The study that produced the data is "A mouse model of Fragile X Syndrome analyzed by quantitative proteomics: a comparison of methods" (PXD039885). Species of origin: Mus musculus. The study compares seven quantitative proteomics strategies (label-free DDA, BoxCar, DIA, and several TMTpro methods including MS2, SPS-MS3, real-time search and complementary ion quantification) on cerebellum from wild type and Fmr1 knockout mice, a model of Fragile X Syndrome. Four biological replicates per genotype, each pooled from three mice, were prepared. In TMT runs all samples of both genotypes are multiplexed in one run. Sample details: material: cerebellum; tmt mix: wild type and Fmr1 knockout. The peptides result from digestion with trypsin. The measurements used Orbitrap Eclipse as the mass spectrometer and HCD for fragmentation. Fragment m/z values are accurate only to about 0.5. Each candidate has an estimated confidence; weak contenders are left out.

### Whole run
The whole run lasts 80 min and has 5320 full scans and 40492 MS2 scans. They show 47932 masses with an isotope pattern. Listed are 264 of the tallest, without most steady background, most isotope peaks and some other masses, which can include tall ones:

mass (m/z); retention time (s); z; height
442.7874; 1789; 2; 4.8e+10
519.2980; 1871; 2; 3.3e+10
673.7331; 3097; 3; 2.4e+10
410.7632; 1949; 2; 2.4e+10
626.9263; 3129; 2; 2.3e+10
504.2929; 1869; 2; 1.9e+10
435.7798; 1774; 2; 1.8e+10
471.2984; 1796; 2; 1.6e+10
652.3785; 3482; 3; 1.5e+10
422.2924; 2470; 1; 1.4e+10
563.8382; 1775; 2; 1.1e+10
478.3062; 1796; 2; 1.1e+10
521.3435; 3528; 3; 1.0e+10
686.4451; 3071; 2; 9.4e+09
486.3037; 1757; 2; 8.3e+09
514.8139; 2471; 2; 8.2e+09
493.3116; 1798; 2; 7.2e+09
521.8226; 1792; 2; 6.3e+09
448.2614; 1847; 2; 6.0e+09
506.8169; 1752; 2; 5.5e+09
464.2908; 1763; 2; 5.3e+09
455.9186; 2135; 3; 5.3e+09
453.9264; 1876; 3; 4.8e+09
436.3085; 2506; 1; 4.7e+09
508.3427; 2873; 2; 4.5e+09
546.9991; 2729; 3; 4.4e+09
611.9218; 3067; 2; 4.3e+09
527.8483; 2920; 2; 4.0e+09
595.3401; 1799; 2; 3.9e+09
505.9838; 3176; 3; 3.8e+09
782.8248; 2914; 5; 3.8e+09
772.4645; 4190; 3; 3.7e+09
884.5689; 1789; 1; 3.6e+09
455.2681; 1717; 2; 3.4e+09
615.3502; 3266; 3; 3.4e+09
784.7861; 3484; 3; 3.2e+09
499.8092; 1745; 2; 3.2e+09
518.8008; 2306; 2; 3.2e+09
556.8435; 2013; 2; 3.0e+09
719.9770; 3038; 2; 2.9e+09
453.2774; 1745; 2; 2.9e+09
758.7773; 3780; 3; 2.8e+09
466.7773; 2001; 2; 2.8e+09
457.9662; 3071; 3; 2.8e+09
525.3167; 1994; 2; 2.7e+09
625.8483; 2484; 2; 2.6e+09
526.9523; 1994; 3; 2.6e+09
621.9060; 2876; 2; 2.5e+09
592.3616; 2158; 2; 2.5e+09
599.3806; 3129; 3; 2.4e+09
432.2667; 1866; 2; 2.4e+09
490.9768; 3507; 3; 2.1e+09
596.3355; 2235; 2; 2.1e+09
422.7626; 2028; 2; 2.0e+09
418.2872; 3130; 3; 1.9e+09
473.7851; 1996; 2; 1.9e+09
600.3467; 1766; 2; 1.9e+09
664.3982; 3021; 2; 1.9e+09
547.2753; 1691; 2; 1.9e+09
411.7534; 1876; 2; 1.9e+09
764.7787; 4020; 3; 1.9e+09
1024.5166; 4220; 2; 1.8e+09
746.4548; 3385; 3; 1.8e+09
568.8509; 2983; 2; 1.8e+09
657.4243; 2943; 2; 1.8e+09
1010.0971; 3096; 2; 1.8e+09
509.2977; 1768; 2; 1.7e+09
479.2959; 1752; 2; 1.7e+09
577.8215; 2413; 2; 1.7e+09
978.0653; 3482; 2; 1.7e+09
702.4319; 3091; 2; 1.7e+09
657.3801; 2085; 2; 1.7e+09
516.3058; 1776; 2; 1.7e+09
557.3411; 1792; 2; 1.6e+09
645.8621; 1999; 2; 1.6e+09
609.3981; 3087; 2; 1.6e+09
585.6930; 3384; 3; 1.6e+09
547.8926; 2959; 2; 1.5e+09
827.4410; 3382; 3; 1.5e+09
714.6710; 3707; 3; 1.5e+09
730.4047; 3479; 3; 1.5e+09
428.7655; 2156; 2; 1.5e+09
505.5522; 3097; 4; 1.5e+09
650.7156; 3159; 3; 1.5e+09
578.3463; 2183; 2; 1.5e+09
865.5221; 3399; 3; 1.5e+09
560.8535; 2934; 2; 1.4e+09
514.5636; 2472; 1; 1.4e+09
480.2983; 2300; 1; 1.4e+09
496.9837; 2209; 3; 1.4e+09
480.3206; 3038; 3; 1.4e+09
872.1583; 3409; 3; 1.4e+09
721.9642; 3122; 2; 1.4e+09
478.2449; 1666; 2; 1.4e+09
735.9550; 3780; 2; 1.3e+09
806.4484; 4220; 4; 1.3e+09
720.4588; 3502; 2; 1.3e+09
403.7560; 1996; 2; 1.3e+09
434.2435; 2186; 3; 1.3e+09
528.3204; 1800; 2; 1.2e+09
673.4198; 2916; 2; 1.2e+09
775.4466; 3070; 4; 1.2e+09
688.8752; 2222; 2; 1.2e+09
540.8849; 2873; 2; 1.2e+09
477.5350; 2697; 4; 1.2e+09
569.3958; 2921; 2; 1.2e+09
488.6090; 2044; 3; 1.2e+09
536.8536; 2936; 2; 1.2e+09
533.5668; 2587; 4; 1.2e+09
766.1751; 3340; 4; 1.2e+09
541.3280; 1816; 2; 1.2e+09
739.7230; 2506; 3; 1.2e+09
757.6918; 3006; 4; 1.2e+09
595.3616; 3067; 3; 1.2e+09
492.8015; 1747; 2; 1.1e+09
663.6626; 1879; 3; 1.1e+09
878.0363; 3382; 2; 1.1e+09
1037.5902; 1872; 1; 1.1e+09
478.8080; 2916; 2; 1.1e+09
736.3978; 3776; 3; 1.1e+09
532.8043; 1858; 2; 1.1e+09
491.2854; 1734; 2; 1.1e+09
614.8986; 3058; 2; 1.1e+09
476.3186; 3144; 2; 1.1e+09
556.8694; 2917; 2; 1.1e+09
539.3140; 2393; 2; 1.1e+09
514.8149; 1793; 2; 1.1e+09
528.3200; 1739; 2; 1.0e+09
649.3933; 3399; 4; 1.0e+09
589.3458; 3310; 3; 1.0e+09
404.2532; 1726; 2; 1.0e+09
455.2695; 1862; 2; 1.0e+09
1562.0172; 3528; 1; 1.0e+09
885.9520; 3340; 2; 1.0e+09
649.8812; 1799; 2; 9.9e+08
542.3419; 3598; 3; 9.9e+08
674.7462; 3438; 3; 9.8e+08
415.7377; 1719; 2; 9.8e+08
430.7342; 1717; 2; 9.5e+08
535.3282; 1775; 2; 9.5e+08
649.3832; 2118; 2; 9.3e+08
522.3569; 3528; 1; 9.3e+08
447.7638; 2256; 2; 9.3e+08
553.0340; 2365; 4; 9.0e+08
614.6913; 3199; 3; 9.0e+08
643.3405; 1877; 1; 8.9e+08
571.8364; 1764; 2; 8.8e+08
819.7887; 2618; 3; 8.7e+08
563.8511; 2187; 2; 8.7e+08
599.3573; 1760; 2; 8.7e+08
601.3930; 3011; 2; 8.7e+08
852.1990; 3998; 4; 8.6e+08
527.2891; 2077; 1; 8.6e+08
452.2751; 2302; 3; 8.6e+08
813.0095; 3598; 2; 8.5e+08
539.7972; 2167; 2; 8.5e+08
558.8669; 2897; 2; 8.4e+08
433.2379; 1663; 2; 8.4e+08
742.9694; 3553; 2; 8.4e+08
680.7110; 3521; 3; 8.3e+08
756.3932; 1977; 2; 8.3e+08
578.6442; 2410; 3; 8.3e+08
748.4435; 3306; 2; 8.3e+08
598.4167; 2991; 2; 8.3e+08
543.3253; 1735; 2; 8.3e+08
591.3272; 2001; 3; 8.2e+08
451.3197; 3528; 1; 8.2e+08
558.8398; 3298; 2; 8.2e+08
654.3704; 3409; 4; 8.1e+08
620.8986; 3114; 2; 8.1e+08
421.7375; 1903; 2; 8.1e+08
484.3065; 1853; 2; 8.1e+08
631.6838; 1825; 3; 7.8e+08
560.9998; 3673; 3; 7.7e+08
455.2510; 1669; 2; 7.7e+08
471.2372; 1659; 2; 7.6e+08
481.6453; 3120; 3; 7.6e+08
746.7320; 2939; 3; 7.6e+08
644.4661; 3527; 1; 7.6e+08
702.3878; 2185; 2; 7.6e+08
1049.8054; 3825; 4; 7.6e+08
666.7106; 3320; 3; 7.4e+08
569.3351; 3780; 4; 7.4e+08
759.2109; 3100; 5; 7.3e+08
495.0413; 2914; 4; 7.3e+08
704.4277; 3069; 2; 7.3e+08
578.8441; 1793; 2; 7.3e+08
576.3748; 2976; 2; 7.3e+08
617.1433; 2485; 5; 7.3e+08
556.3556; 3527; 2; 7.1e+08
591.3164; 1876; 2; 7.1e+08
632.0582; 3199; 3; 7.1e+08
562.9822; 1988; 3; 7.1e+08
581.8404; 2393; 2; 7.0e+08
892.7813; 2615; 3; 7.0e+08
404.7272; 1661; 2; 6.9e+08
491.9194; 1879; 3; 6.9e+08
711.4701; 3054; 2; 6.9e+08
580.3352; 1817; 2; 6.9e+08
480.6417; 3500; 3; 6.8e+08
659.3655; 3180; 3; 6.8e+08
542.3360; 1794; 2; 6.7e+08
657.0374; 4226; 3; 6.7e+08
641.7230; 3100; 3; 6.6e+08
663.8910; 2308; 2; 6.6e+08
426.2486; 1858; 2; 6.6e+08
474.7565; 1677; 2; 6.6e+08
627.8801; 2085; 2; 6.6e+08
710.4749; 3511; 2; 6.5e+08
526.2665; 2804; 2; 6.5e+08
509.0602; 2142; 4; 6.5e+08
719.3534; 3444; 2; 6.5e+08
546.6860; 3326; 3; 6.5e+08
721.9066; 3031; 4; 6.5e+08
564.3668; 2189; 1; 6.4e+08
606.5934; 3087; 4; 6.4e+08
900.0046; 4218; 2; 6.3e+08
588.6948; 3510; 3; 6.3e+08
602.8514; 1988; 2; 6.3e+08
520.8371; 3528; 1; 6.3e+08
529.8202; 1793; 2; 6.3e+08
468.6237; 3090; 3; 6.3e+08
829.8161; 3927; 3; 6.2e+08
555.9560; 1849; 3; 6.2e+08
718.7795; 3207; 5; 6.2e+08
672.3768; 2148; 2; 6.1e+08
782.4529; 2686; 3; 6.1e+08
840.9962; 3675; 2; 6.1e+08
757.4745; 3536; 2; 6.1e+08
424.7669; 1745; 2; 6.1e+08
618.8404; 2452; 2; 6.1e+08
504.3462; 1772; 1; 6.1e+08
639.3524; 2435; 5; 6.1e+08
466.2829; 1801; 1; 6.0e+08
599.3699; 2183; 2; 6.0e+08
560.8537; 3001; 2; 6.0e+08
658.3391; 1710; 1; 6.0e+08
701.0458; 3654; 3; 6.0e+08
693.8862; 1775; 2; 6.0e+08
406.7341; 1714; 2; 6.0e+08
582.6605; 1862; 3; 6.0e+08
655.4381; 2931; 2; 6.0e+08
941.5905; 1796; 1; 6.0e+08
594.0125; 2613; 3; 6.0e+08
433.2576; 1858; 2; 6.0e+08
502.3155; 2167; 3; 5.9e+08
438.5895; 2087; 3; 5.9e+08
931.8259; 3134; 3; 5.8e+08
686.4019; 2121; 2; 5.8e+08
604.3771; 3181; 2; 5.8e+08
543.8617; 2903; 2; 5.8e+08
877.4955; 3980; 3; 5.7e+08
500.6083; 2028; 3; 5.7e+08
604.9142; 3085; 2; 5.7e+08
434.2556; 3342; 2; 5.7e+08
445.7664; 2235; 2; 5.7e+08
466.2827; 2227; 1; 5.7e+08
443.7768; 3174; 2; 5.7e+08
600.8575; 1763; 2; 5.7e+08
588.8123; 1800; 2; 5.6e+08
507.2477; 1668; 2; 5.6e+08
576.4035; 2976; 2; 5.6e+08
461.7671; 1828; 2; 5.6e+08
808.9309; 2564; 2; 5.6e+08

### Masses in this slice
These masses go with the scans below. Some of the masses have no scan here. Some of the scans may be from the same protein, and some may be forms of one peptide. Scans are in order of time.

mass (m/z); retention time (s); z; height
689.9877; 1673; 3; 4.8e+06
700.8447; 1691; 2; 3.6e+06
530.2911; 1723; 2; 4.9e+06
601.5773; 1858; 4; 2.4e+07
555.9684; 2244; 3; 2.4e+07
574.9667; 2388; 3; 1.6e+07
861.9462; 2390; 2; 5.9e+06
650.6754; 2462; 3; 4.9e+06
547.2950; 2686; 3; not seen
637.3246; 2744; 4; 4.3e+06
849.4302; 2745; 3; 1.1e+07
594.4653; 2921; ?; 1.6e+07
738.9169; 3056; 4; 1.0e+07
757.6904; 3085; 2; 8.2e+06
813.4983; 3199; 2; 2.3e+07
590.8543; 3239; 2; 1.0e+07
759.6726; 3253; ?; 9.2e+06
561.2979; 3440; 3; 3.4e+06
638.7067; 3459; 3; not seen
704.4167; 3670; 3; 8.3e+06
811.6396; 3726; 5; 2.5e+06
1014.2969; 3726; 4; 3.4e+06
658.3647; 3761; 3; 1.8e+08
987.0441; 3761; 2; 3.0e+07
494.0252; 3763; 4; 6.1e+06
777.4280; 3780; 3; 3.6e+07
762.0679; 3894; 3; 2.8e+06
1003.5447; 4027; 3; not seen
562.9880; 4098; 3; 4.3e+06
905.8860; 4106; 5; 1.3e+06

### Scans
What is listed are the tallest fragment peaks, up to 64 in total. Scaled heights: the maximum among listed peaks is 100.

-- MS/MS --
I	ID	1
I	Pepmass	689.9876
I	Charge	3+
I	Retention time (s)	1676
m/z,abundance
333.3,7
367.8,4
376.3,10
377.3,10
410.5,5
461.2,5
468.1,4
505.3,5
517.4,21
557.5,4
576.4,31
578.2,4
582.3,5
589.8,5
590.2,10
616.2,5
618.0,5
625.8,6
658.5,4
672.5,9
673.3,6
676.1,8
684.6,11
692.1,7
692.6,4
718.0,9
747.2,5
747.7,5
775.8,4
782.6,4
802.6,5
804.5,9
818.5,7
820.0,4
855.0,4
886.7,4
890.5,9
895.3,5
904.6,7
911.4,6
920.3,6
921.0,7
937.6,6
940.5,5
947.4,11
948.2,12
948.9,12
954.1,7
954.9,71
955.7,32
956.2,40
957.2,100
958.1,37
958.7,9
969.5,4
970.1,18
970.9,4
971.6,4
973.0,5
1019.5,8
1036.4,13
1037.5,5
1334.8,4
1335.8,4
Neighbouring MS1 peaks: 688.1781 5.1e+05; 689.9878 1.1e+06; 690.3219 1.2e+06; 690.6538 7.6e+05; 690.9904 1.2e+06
Top hit: [TMTpro]-EGSRGEEEAGQEEGGSR 85%; or other 15%
From: E3 ubiquitin-protein ligase HUWE1 (Huwe1, Q7TMY8)
Assigned peaks:
ion	m/z
y4+	376.3
y8++	410.5
y5+	505.3
b8++	590.2
b11++	718.0
b12++	782.6
y9+	890.5
b16++	947.4
y10+	1019.5
y13+	1334.8
y13+ M+1	1335.8

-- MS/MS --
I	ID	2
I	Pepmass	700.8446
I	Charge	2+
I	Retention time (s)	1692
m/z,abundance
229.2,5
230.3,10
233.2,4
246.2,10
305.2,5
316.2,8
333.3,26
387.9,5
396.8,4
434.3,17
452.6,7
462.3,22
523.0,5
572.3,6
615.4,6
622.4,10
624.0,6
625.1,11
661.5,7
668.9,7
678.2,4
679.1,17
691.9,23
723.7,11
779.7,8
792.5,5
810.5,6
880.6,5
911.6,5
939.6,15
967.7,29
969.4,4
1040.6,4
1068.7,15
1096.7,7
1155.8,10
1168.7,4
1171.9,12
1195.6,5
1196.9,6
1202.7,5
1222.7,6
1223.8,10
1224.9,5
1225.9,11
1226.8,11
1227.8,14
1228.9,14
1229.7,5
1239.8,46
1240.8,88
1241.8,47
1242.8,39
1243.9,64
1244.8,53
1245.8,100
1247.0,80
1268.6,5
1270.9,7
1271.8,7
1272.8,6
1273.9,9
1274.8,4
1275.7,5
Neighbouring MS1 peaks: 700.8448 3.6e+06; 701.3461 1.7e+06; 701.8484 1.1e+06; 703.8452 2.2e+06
Top hit: [TMTpro]-ESTTSEQ[Deamidated]SAR 99%
From: ATP synthase F(1) complex subunit gamma, mitochondrial (Atp5f1c, Q91VR2)
Assigned peaks:
ion	m/z
y2+	246.2
y3-NH3+	316.2
y3+	333.3
b1+	434.3
y4+	462.3
b3+	622.4
y6-NH3+	661.5
prec-H2O++	691.9
b4+	723.7
y7+	779.7
b5-H2O+	792.5
b5+	810.5
y8+	880.6
a6+	911.6
b6+	939.6
y9+	967.7
a7+	1040.6
b7+	1068.7
b8+	1155.8
b9+	1226.8

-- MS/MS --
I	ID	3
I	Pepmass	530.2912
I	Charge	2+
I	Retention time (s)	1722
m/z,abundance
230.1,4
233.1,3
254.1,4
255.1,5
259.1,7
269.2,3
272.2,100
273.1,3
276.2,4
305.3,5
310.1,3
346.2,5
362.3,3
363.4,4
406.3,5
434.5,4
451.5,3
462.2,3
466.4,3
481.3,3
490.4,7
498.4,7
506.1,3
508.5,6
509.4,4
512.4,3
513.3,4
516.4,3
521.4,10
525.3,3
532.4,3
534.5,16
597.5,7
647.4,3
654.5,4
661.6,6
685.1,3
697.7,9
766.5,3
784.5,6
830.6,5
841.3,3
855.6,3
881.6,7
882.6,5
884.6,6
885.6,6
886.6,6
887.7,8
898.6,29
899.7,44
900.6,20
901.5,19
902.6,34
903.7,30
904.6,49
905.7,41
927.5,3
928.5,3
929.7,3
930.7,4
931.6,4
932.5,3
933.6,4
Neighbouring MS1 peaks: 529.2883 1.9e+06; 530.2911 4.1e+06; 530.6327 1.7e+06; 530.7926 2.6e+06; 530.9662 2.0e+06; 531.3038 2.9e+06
Top hit: [TMTpro]-TGSFSTR 90%
From: Uncharacterized protein (A530006G24Rik, Q8BNX9)
Assigned peaks:
ion	m/z
y2+	276.2
y3-NH3+	346.2
y3+	363.4
b1+	406.3
prec-H2O++	521.4
b3-H2O+	532.4
y5+	597.5
y6+	654.5
b4+	697.7
b5-H2O+	766.5
b5+	784.5
b6+	885.6

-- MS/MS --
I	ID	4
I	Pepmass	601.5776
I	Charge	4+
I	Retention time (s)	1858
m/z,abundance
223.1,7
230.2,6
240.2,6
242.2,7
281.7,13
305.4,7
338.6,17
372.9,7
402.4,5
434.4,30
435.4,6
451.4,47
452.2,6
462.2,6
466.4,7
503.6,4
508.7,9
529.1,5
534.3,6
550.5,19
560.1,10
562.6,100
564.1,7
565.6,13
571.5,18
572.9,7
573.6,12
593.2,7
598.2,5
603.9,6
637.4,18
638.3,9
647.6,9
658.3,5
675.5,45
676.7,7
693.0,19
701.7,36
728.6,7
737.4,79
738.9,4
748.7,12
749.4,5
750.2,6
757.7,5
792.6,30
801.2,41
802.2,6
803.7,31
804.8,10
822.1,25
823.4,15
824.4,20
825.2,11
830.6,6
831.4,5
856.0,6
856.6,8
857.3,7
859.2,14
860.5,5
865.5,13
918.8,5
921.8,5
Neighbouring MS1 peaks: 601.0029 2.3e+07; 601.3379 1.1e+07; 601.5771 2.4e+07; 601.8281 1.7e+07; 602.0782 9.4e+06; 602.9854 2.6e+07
Top hit: [TMTpro]-EQLQQAQEERDGHVK[TMTpro] 99%
From: GRIP1-associated protein 1 (Gripap1, Q8VD04)
Assigned peaks:
ion	m/z
b3++	338.6
b1+	434.4
b1+ M+1	435.4
y1+	451.4
y6++	508.7
y2+	550.5
b2+	562.6
y7++	572.9
y8++	637.4
a3+	647.6
b3+	675.5
b3+ M+1	676.7
y9++	701.7
y11++	801.2
b4+	803.7
b4+ M+1	804.8
b11++	830.6
b12++	859.2
y13++	921.8

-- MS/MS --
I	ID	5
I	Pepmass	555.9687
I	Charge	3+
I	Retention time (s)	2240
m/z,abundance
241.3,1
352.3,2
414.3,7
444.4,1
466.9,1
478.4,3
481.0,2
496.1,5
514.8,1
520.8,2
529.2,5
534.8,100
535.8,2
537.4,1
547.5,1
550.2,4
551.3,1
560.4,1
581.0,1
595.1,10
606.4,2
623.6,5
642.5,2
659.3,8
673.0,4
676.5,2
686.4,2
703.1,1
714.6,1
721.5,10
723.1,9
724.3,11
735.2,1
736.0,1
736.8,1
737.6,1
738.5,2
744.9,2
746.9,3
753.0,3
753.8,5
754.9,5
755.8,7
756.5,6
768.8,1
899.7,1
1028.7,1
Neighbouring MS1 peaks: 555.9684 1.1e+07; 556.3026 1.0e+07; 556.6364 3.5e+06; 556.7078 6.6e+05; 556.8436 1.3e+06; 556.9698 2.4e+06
Top hit: [TMTpro]-RLEQEIDGVM[Oxidation]R 90%
From: Voltage-dependent calcium channel subunit alpha-2/delta-2 (Cacna2d2, Q6PHS9)
Assigned peaks:
ion	m/z
y4+	478.4
b5++	481.0
prec-H2O+++	550.2
b7++	595.1
b8++	623.6
b9++	673.0

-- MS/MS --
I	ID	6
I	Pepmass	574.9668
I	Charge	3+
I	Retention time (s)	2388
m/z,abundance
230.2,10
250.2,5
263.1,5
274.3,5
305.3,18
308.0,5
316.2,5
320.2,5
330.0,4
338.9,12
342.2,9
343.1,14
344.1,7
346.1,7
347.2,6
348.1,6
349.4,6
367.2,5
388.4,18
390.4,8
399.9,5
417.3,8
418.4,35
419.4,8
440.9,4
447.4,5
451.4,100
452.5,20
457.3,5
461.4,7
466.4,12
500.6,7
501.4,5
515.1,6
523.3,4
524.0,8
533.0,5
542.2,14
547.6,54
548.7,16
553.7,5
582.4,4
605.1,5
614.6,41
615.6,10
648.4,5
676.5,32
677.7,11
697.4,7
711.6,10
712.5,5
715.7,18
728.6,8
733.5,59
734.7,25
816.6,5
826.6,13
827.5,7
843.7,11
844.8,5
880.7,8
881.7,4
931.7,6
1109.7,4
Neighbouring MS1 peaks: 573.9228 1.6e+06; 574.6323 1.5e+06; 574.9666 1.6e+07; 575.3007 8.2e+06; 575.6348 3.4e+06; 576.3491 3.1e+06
Top hit: [TMTpro]-LEEGM[Oxidation]DNYK[TMTpro] 99%
From: Glutathione S-transferase omega-1 (Gsto1, O09131)
Assigned peaks:
ion	m/z
b3++	338.9
a1+	390.4
b1+	418.4
b1+ M+1	419.4
b5++	440.9
y1+	451.4
y1+ M+1	452.5
b2+	547.6
b2+ M+1	548.7
y2+	614.6
y2+ M+1	615.6
a3+	648.4
b3+	676.5
b3+ M+1	677.7
y3-NH3+	711.6
y3-NH3+ M+1	712.5
y3+	728.6
b4+	733.5
b4+ M+1	734.7
y4-NH3+	826.6
y4-NH3+ M+1	827.5
y4+	843.7
y4+ M+1	844.8
b5+	880.7
b5+ M+1	881.7
b7+	1109.7

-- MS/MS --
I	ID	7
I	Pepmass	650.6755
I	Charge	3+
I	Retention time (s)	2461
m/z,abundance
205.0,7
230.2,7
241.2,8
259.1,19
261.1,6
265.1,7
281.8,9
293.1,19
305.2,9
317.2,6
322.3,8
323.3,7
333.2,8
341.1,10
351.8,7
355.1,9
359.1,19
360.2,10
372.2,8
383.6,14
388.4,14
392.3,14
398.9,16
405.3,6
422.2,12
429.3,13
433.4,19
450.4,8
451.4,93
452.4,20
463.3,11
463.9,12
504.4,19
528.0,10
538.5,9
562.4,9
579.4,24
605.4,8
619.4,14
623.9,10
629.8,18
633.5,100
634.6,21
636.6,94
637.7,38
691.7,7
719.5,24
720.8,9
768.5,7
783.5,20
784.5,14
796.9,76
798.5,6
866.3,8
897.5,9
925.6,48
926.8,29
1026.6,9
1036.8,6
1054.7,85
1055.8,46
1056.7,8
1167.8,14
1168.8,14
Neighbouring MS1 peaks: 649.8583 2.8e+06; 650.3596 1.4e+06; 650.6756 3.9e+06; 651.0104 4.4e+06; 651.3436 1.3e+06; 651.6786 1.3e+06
Top hit: [TMTpro]-QAEYEELM[Oxidation]GQK[TMTpro] 99%
From: GRIP1-associated protein 1 (Gripap1, Q8VD04)
Assigned peaks:
ion	m/z
y4++	392.3
a1+	405.3
b1+	433.4
y1+	451.4
y1+ M+1	452.4
b5++	463.3
b2+	504.4
b6++	528.0
y2+	579.4
a3+	605.4
y3-NH3+	619.4
b3+	633.5
b3+ M+1	634.6
y3+	636.6
y3+ M+1	637.7
a4+	768.5
y4+	783.5
b5+	925.6
b5+ M+1	926.8
b6-H2O+	1036.8
b6+	1054.7
b6+ M+1	1055.8
b7+	1167.8

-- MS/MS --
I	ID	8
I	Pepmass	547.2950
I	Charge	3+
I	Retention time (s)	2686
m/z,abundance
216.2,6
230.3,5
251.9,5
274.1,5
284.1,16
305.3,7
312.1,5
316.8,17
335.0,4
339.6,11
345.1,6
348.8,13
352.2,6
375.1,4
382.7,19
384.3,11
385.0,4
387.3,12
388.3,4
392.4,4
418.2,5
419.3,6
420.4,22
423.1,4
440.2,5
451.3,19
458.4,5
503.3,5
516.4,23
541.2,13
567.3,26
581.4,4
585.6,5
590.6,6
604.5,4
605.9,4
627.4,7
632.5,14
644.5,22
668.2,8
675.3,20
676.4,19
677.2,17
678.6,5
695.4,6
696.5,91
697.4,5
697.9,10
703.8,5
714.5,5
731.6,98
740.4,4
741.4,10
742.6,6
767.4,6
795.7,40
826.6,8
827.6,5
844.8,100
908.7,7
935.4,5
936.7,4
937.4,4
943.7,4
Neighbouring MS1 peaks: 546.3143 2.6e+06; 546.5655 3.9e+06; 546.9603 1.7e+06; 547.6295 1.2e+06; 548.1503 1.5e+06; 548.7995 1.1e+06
Top hit: [TMTpro]-DM[Oxidation]EVLSQEIVR via the M+1 peak 99%
From: GRIP1-associated protein 1 (Gripap1, Q8VD04)
Assigned peaks:
ion	m/z
b3++	348.8
y3+	387.3
y3+ M+1	388.3
a1+	392.4
b1+	420.4
y7++	423.1
y4+	516.4
prec-H2O+++	541.2
b2+	567.3
y5+	644.5
b3+	696.5
b3+ M+1	697.4
y6+	731.6
b4+	795.7
y7+	844.8
b5+	908.7
y8+	943.7

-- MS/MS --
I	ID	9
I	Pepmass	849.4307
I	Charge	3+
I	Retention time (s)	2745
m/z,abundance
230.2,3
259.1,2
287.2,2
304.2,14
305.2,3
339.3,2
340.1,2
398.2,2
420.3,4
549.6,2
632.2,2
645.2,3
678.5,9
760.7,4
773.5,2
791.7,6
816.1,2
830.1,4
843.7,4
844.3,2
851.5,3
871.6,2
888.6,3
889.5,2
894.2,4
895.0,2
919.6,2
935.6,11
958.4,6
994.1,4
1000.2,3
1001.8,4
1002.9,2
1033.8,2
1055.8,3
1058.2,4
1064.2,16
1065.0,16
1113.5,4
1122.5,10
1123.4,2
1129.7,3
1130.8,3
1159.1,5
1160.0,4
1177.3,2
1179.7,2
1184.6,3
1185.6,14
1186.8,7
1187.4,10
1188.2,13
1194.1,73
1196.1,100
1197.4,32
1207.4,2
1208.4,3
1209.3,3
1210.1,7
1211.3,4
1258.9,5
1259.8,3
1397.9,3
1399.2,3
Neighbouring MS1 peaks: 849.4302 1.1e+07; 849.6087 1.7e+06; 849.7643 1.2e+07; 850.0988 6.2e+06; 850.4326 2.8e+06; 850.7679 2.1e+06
Top hit: [TMTpro]-DEELQNVREQLQQAQEER 99%
From: GRIP1-associated protein 1 (Gripap1, Q8VD04)
Assigned peaks:
ion	m/z
y2+	304.2
b1+	420.3
b2+	549.6
b8++	645.2
b3+	678.5
y6+	760.7
b4+	791.7
b11++	830.1
y7+	888.6
y7+ M+1	889.5
b12++	894.2
b13++	958.4
y8+	1001.8
y8+ M+1	1002.9
b6+	1033.8
y17++	1064.2
b16++	1122.5
y9+	1129.7
y10+	1258.9
y10+ M+1	1259.8
y11-NH3+	1397.9

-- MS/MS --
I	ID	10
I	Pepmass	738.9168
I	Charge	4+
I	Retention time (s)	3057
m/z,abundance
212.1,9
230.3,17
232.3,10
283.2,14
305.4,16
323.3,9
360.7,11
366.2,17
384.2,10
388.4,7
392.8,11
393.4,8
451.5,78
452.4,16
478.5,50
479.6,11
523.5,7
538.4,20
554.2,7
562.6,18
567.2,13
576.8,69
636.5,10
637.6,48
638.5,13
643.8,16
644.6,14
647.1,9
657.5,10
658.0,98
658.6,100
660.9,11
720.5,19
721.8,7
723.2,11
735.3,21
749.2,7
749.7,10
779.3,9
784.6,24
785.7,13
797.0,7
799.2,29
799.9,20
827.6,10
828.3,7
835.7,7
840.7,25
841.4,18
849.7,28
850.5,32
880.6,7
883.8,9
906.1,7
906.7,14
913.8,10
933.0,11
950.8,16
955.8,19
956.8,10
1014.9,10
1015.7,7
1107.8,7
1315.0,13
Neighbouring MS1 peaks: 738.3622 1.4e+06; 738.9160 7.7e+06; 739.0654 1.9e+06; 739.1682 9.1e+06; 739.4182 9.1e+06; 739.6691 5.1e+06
Top hit: [TMTpro]-FAK[TMTpro]PVYPGQTLQTEM[Oxidation]WK[TMTpro] 99%
From: Peroxisomal multifunctional enzyme type 2 (Hsd17b4, P51660)
Assigned peaks:
ion	m/z
y1+	451.5
b3++	478.5
b2+	523.5
b5++	576.8
y2+	637.6
y2+ M+1	638.5
b6++	658.0
b8++	735.3
y3+	784.6
y3+ M+1	785.7
b9++	799.2
b10-H2O++	840.7
b10++	849.7
b11++	906.1
b3+	955.8
b3+ M+1	956.8
b6+	1315.0

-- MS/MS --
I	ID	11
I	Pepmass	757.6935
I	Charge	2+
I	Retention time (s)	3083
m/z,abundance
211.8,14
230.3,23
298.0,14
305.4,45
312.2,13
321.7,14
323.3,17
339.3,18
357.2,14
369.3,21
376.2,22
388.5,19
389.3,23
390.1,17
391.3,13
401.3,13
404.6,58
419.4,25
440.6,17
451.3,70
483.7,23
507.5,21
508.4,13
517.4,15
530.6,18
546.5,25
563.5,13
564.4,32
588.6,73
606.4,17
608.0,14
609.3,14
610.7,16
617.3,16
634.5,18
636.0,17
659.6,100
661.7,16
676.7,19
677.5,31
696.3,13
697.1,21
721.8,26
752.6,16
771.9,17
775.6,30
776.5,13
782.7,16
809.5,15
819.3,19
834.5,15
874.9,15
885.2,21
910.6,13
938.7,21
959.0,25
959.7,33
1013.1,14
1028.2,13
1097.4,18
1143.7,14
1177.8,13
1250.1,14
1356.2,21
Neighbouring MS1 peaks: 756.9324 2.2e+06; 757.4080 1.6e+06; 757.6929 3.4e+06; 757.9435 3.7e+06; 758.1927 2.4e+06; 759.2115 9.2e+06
Top hit: unassigned

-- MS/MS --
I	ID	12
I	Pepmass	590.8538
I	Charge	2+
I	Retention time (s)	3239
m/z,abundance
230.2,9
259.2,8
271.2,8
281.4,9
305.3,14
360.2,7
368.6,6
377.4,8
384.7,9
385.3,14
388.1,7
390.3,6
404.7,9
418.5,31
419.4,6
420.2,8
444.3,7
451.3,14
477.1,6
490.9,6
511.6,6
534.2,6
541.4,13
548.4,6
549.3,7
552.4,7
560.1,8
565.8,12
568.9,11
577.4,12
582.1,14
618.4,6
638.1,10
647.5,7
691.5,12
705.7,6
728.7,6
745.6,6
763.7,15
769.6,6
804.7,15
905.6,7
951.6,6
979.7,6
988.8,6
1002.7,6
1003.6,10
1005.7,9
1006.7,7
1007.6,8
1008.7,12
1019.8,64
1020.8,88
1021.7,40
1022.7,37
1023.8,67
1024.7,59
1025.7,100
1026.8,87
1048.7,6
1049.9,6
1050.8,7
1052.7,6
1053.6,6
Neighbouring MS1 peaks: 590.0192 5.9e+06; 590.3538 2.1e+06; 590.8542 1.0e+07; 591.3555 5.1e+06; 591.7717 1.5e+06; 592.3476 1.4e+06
Top hit: [TMTpro]-LWSLTTR 90%
From: Probable leucine--tRNA ligase, mitochondrial (Lars2, Q8VDC0)
Assigned peaks:
ion	m/z
y2-NH3+	259.2
y3+	377.4
a1+	390.3
b1+	418.5
b1+ M+1	419.4
y5+	577.4
prec-H2O++	582.1
b3+	691.5
y6-H2O+	745.6
y6+	763.7
b4+	804.7
b5+	905.6
b6-H2O+	988.8

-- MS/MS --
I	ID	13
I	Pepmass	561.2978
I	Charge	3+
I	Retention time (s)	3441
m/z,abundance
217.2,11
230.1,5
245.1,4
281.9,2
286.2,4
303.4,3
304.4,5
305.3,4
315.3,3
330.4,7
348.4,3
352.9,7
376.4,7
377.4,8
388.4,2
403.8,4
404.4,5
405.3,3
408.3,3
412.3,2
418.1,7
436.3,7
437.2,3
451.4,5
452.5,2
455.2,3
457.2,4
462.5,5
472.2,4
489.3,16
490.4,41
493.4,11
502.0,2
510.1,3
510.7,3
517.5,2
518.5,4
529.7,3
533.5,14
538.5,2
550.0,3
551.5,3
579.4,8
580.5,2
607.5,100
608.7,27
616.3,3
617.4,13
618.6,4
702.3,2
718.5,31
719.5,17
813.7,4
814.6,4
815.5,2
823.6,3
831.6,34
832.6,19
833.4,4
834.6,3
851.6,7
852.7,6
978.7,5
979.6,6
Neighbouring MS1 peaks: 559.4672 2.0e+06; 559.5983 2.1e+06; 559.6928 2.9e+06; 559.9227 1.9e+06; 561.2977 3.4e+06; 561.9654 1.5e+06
Top hit: [TMTpro]-MGNPFLTQWQR 99%
From: Beta-adrenergic receptor kinase 1 (Grk2, Q99MK8)
Assigned peaks:
ion	m/z
y2+	303.4
y3+	489.3
b2+	493.4
b7++	533.5
y8++	538.5
a3+	579.4
b3+	607.5
b3+ M+1	608.7
y4+	617.4
y4+ M+1	618.6
y5+	718.5
y5+ M+1	719.5
y6+	831.6
y6+ M+1	832.6
b5+	851.6
y7+	978.7

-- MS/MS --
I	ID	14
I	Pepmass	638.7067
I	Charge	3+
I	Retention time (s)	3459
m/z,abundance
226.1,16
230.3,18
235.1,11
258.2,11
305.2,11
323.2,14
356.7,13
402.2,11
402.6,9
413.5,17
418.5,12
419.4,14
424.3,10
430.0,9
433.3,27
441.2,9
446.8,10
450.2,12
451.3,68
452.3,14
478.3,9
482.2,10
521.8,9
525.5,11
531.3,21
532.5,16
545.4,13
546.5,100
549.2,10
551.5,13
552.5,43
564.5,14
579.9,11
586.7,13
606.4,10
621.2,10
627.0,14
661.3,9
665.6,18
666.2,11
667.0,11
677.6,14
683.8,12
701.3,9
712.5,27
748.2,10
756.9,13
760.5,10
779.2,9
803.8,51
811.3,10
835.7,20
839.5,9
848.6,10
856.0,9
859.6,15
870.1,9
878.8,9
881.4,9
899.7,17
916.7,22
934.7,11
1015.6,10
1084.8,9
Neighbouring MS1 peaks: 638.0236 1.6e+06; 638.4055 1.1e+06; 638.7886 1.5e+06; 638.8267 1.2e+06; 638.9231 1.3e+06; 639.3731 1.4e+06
Top hit: [TMTpro]-QIPC[Carbamidomethyl]IVSM[Oxidation]LTK[TMTpro] 99%
From: Caspase-3 (Casp3, P70677)
Assigned peaks:
ion	m/z
b1+ or y1-H2O+	433.3
y1+	451.3
y1+ M+1	452.3
b2+	546.5
y2+	552.5
y3+	665.6
b4+	803.8
y5+	899.7
b5+	916.7
b6+	1015.6

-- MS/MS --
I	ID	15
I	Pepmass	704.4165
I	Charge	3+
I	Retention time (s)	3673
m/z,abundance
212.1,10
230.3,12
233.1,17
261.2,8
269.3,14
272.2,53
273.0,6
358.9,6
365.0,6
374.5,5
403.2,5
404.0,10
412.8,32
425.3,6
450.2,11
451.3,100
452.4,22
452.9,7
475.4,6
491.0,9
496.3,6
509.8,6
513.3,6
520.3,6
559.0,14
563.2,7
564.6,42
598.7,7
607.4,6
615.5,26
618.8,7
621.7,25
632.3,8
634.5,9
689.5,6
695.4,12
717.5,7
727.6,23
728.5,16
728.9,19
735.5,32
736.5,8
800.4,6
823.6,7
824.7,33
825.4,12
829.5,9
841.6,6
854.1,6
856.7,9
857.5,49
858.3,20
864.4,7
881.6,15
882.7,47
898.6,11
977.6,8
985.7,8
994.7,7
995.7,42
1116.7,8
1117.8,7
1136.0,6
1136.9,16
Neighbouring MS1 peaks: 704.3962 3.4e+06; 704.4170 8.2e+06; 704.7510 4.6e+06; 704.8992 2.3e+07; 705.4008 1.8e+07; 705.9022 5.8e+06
Top hit: [TMTpro]-SLETFLPNGINGIK[TMTpro] 99%
From: Metalloreductase STEAP2 (Steap2, Q8BWB6)
Assigned peaks:
ion	m/z
y1+	451.3
y1+ M+1	452.4
y8++	559.0
y2+	564.6
y9++	615.5
y3+	621.7
b3+	634.5
y4+ or b4+	735.5
b5+	882.7
b6-H2O+	977.6
b6+	995.7
y8+	1116.7
y8+ M+1	1117.8

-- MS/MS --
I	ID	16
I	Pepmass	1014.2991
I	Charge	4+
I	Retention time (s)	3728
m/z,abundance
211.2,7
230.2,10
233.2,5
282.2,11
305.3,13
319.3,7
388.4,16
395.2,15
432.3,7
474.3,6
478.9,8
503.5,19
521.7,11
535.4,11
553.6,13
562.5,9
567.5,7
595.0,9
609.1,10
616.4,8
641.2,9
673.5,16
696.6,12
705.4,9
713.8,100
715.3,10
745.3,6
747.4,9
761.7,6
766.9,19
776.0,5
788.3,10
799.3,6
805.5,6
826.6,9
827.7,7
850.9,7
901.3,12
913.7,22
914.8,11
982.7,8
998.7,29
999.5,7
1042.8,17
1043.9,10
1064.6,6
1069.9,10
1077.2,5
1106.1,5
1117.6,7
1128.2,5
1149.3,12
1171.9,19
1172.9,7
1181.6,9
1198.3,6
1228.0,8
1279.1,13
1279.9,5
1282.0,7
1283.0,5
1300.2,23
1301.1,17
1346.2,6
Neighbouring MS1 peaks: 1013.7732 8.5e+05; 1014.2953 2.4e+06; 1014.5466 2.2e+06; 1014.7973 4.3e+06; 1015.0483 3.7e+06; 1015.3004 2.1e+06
Top hit: [TMTpro]-RELLM[Oxidation]GIFEM[Oxidation]GWEK[TMTpro]PSPIQEESIPIALSGR 98%
From: Probable ATP-dependent RNA helicase DDX6 (Ddx6, P54823)
Assigned peaks:
ion	m/z
y3+	319.3
y4+	432.3
y5+	503.5
a2+	562.5
b7++	567.5
y6+	616.4
b8++	641.2
y7-NH3+ or b9-H2O++	696.6
y7+	713.8
y15++	799.3
y8+	826.6
y9+	913.7
y9+ M+1	914.8
y10+	1042.8
y10+ M+1	1043.9
y18++	1128.2
y11+	1171.9
y11+ M+1	1172.9
b14++	1181.6
y12-H2O+	1282.0
y12-H2O+ M+1	1283.0

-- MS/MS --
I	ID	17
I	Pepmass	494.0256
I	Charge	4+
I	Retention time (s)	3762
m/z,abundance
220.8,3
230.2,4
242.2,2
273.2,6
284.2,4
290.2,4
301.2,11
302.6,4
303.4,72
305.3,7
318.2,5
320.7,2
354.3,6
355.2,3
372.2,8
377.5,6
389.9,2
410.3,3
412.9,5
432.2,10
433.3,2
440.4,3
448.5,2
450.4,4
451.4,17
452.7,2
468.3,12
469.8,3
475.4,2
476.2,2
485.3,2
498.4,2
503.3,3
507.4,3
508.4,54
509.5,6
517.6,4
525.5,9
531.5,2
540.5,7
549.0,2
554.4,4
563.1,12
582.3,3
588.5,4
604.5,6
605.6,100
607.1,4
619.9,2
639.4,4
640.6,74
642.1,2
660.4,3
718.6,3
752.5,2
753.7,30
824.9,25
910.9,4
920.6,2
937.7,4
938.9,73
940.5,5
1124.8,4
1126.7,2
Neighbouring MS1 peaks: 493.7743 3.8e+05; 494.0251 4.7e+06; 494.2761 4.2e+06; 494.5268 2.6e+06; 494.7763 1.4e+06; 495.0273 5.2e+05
Top hit: [TMTpro]-YGDLANWMIPGK[TMTpro] 99%
From: Succinyl-CoA:3-ketoacid coenzyme A transferase 1, mitochondrial (Oxct1, Q9D0K2)
Assigned peaks:
ion	m/z
y3++	303.4
y1+	451.4
b1+	468.3
y2+	508.4
y2+ M+1	509.5
b2+	525.5
b7++	563.1
y3+	605.6
b3+	640.6
y4+	718.6
b4+ or y11++	753.7
b5+	824.9
b6+	938.9
b7+	1124.8

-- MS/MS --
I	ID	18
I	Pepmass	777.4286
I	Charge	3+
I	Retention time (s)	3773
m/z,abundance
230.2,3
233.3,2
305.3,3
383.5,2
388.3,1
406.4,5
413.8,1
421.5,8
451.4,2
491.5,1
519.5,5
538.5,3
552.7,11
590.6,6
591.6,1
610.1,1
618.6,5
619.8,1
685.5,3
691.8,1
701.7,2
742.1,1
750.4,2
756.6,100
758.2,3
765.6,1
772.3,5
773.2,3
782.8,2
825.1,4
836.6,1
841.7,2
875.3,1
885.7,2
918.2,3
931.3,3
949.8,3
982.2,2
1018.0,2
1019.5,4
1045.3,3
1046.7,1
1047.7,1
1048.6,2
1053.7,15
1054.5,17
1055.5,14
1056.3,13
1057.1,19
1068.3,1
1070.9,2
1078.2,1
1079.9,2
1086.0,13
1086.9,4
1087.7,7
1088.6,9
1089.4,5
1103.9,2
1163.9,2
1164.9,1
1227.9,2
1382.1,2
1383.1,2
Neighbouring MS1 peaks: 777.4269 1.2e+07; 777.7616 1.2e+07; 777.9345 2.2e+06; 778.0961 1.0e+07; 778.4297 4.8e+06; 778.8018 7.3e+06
Top hit: [TMTpro]-TLVM[Oxidation]AIYDFDRFSK[TMTpro] 99%
From: Synaptotagmin-2 (Syt2, P46097)
Assigned peaks:
ion	m/z
b1+	406.4
y4++	421.5
y1+	451.4
b2+	519.5
y2+	538.5
y6++	552.7
a3+	590.6
b3+	618.6
b3+ M+1	619.8
y3+	685.5
b5+	836.6
b6+	949.8

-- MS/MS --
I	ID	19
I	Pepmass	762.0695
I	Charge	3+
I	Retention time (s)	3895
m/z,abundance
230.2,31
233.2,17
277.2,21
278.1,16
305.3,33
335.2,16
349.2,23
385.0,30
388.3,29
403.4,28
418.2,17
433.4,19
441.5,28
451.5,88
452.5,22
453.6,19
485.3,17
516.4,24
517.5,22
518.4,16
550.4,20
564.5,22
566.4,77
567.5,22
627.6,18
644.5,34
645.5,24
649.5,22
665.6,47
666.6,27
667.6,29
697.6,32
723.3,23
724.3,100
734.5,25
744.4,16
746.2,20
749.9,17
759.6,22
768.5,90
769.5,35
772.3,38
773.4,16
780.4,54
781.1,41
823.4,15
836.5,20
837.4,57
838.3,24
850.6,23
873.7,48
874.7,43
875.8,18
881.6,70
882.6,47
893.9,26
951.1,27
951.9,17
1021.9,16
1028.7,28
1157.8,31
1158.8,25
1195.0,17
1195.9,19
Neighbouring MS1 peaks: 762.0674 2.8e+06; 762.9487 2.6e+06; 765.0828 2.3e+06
Top hit: [TMTpro]-NMFALFEYNGQVDK[TMTpro] 99%
From: Unconventional myosin-X (Myo10, F8VQB6)
Assigned peaks:
ion	m/z
y1+	451.5
y1+ M+1	452.5
b2+	550.4
y7++	564.5
y2+	566.4
y2+ M+1	567.5
y3+	665.6
b3+	697.6
b4+	768.5
b4+ M+1	769.5
y5+	850.6
b5+	881.6
b5+ M+1	882.6
b6+	1028.7
b7+	1157.8
b7+ M+1	1158.8

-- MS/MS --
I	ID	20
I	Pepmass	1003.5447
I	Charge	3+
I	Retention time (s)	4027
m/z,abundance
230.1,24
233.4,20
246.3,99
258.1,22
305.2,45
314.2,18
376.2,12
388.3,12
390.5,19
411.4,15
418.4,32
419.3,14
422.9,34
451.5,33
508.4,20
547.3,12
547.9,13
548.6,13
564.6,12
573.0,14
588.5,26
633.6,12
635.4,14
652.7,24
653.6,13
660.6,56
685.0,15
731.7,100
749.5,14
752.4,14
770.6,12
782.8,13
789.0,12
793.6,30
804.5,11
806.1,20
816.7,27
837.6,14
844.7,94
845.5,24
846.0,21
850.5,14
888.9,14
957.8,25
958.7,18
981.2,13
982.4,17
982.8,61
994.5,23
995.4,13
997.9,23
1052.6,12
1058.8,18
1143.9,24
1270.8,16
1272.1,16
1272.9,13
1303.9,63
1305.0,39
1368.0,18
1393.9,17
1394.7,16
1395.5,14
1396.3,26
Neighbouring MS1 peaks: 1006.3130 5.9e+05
Top hit: [TMTpro]-LLEALLGEAGLQEPSM[Oxidation]QDK[TMTpro]DAR 99%
From: ATP-binding cassette sub-family A member 7 (Abca7, Q91V24)
Assigned peaks:
ion	m/z
y2+	246.3
a1+	390.5
b1+	418.4
b5++	422.9
b3+	660.6
b4+	731.7
y4+	793.6
a5+	816.7
b5+	844.7
b5+ M+1	845.5
b6+	957.8
b6+ M+1	958.7
b8+	1143.9
y8+	1270.8

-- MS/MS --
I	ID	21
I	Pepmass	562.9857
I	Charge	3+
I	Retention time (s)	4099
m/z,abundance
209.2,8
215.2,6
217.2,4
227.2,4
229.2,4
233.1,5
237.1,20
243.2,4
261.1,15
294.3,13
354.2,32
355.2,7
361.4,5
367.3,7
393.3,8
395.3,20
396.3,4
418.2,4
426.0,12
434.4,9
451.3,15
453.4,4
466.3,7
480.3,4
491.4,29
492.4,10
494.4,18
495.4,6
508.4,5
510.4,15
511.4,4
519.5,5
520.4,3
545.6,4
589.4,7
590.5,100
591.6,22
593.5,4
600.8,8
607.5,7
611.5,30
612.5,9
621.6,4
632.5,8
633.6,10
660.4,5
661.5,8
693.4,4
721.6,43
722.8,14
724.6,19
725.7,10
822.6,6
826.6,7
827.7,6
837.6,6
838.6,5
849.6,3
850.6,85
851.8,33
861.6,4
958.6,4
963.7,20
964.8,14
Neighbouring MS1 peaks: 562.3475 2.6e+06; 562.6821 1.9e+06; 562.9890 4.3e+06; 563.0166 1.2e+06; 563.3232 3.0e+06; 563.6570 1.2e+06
Top hit: [TMTpro]-EGVMELLTGVHVV 99%
From: Probable proline--tRNA ligase, mitochondrial (Pars2, Q8CFI5)
Assigned peaks:
ion	m/z
y2+	217.2
y3+	354.2
y3+ M+1	355.2
b5++	426.0
b1+	434.4
y4+	453.4
b2+	491.4
y5+	510.4
y5+ M+1	511.4
b3+	590.5
b3+ M+1	591.6
y6+	611.5
y6+ M+1	612.5
b4+	721.6
y7+	724.6
y7+ M+1	725.7
y8+	837.6
b5+	850.6
b5+ M+1	851.8
b6+	963.7
b6+ M+1	964.8

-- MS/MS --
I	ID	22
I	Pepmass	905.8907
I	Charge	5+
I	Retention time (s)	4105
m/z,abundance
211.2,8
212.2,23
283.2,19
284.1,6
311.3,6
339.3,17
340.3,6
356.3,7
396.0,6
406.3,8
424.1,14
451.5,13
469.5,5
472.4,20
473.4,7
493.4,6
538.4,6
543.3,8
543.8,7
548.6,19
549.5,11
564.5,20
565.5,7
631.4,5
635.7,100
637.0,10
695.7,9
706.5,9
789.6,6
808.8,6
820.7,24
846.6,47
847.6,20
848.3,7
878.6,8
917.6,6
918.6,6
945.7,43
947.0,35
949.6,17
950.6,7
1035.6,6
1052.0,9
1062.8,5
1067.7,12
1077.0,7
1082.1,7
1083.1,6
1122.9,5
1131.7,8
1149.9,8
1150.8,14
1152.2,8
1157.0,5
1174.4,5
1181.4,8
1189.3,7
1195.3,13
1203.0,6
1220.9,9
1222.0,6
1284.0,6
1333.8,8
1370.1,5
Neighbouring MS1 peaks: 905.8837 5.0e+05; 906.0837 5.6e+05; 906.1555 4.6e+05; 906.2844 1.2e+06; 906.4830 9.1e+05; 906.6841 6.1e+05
Top hit: no peptide assigned

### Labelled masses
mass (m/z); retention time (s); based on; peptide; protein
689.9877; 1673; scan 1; [TMTpro]-EGSRGEEEAGQEEGGSR; Huwe1
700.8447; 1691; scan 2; [TMTpro]-ESTTSEQ[Deamidated]SAR; Atp5f1c
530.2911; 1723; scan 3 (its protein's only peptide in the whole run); [TMTpro]-TGSFSTR; Uncharacterized protein (Q8BNX9) (rests on one peptide)
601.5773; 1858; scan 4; [TMTpro]-EQLQQAQEERDGHVK[TMTpro]; Gripap1
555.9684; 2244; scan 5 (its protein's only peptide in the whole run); [TMTpro]-RLEQEIDGVM[Oxidation]R; Cacna2d2 (rests on one peptide)
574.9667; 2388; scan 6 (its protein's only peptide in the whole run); [TMTpro]-LEEGM[Oxidation]DNYK[TMTpro]; Gsto1 (rests on one peptide)
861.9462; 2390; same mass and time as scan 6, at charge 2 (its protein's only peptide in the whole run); [TMTpro]-LEEGM[Oxidation]DNYK[TMTpro]; Gsto1 (rests on one peptide)
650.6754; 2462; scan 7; [TMTpro]-QAEYEELM[Oxidation]GQK[TMTpro]; Gripap1
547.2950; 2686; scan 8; [TMTpro]-DM[Oxidation]EVLSQEIVR via the M+1 peak; Gripap1
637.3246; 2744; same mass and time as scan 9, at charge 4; [TMTpro]-DEELQNVREQLQQAQEER; Gripap1
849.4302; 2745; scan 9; [TMTpro]-DEELQNVREQLQQAQEER; Gripap1
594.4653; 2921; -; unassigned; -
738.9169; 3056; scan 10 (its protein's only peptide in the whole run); [TMTpro]-FAK[TMTpro]PVYPGQTLQTEM[Oxidation]WK[TMTpro]; Hsd17b4 (rests on one peptide)
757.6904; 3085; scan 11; unassigned; -
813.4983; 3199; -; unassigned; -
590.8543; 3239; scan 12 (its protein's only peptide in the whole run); [TMTpro]-LWSLTTR; Lars2 (rests on one peptide)
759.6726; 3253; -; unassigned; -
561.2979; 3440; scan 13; [TMTpro]-MGNPFLTQWQR; Grk2
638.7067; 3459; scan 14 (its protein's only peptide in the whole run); [TMTpro]-QIPC[Carbamidomethyl]IVSM[Oxidation]LTK[TMTpro]; Casp3 (rests on one peptide)
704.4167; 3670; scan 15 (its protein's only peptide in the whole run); [TMTpro]-SLETFLPNGINGIK[TMTpro]; Steap2 (rests on one peptide)
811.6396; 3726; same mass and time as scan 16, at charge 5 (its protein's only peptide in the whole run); [TMTpro]-RELLM[Oxidation]GIFEM[Oxidation]GWEK[TMTpro]PSPIQEESIPIALSGR; Ddx6 (rests on one peptide)
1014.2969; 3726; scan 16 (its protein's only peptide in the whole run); [TMTpro]-RELLM[Oxidation]GIFEM[Oxidation]GWEK[TMTpro]PSPIQEESIPIALSGR; Ddx6 (rests on one peptide)
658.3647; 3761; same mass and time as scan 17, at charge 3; [TMTpro]-YGDLANWMIPGK[TMTpro]; Oxct1
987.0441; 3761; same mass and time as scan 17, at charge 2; [TMTpro]-YGDLANWMIPGK[TMTpro]; Oxct1
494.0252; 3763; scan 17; [TMTpro]-YGDLANWMIPGK[TMTpro]; Oxct1
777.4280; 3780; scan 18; [TMTpro]-TLVM[Oxidation]AIYDFDRFSK[TMTpro]; Syt2
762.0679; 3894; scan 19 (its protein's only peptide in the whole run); [TMTpro]-NMFALFEYNGQVDK[TMTpro]; Myo10 (rests on one peptide)
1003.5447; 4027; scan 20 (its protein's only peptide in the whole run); [TMTpro]-LLEALLGEAGLQEPSM[Oxidation]QDK[TMTpro]DAR; Abca7 (rests on one peptide)
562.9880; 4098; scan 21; [TMTpro]-EGVMELLTGVHVV; Pars2
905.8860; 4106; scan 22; unassigned; -

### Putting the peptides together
- Scans 4, 7, 8 and 9: 4 peptides of GRIP1-associated protein 1 (Gripap1, Q8VD04). These scans cover residues 339-349, 527-549 and 777-787 of its 806 residues.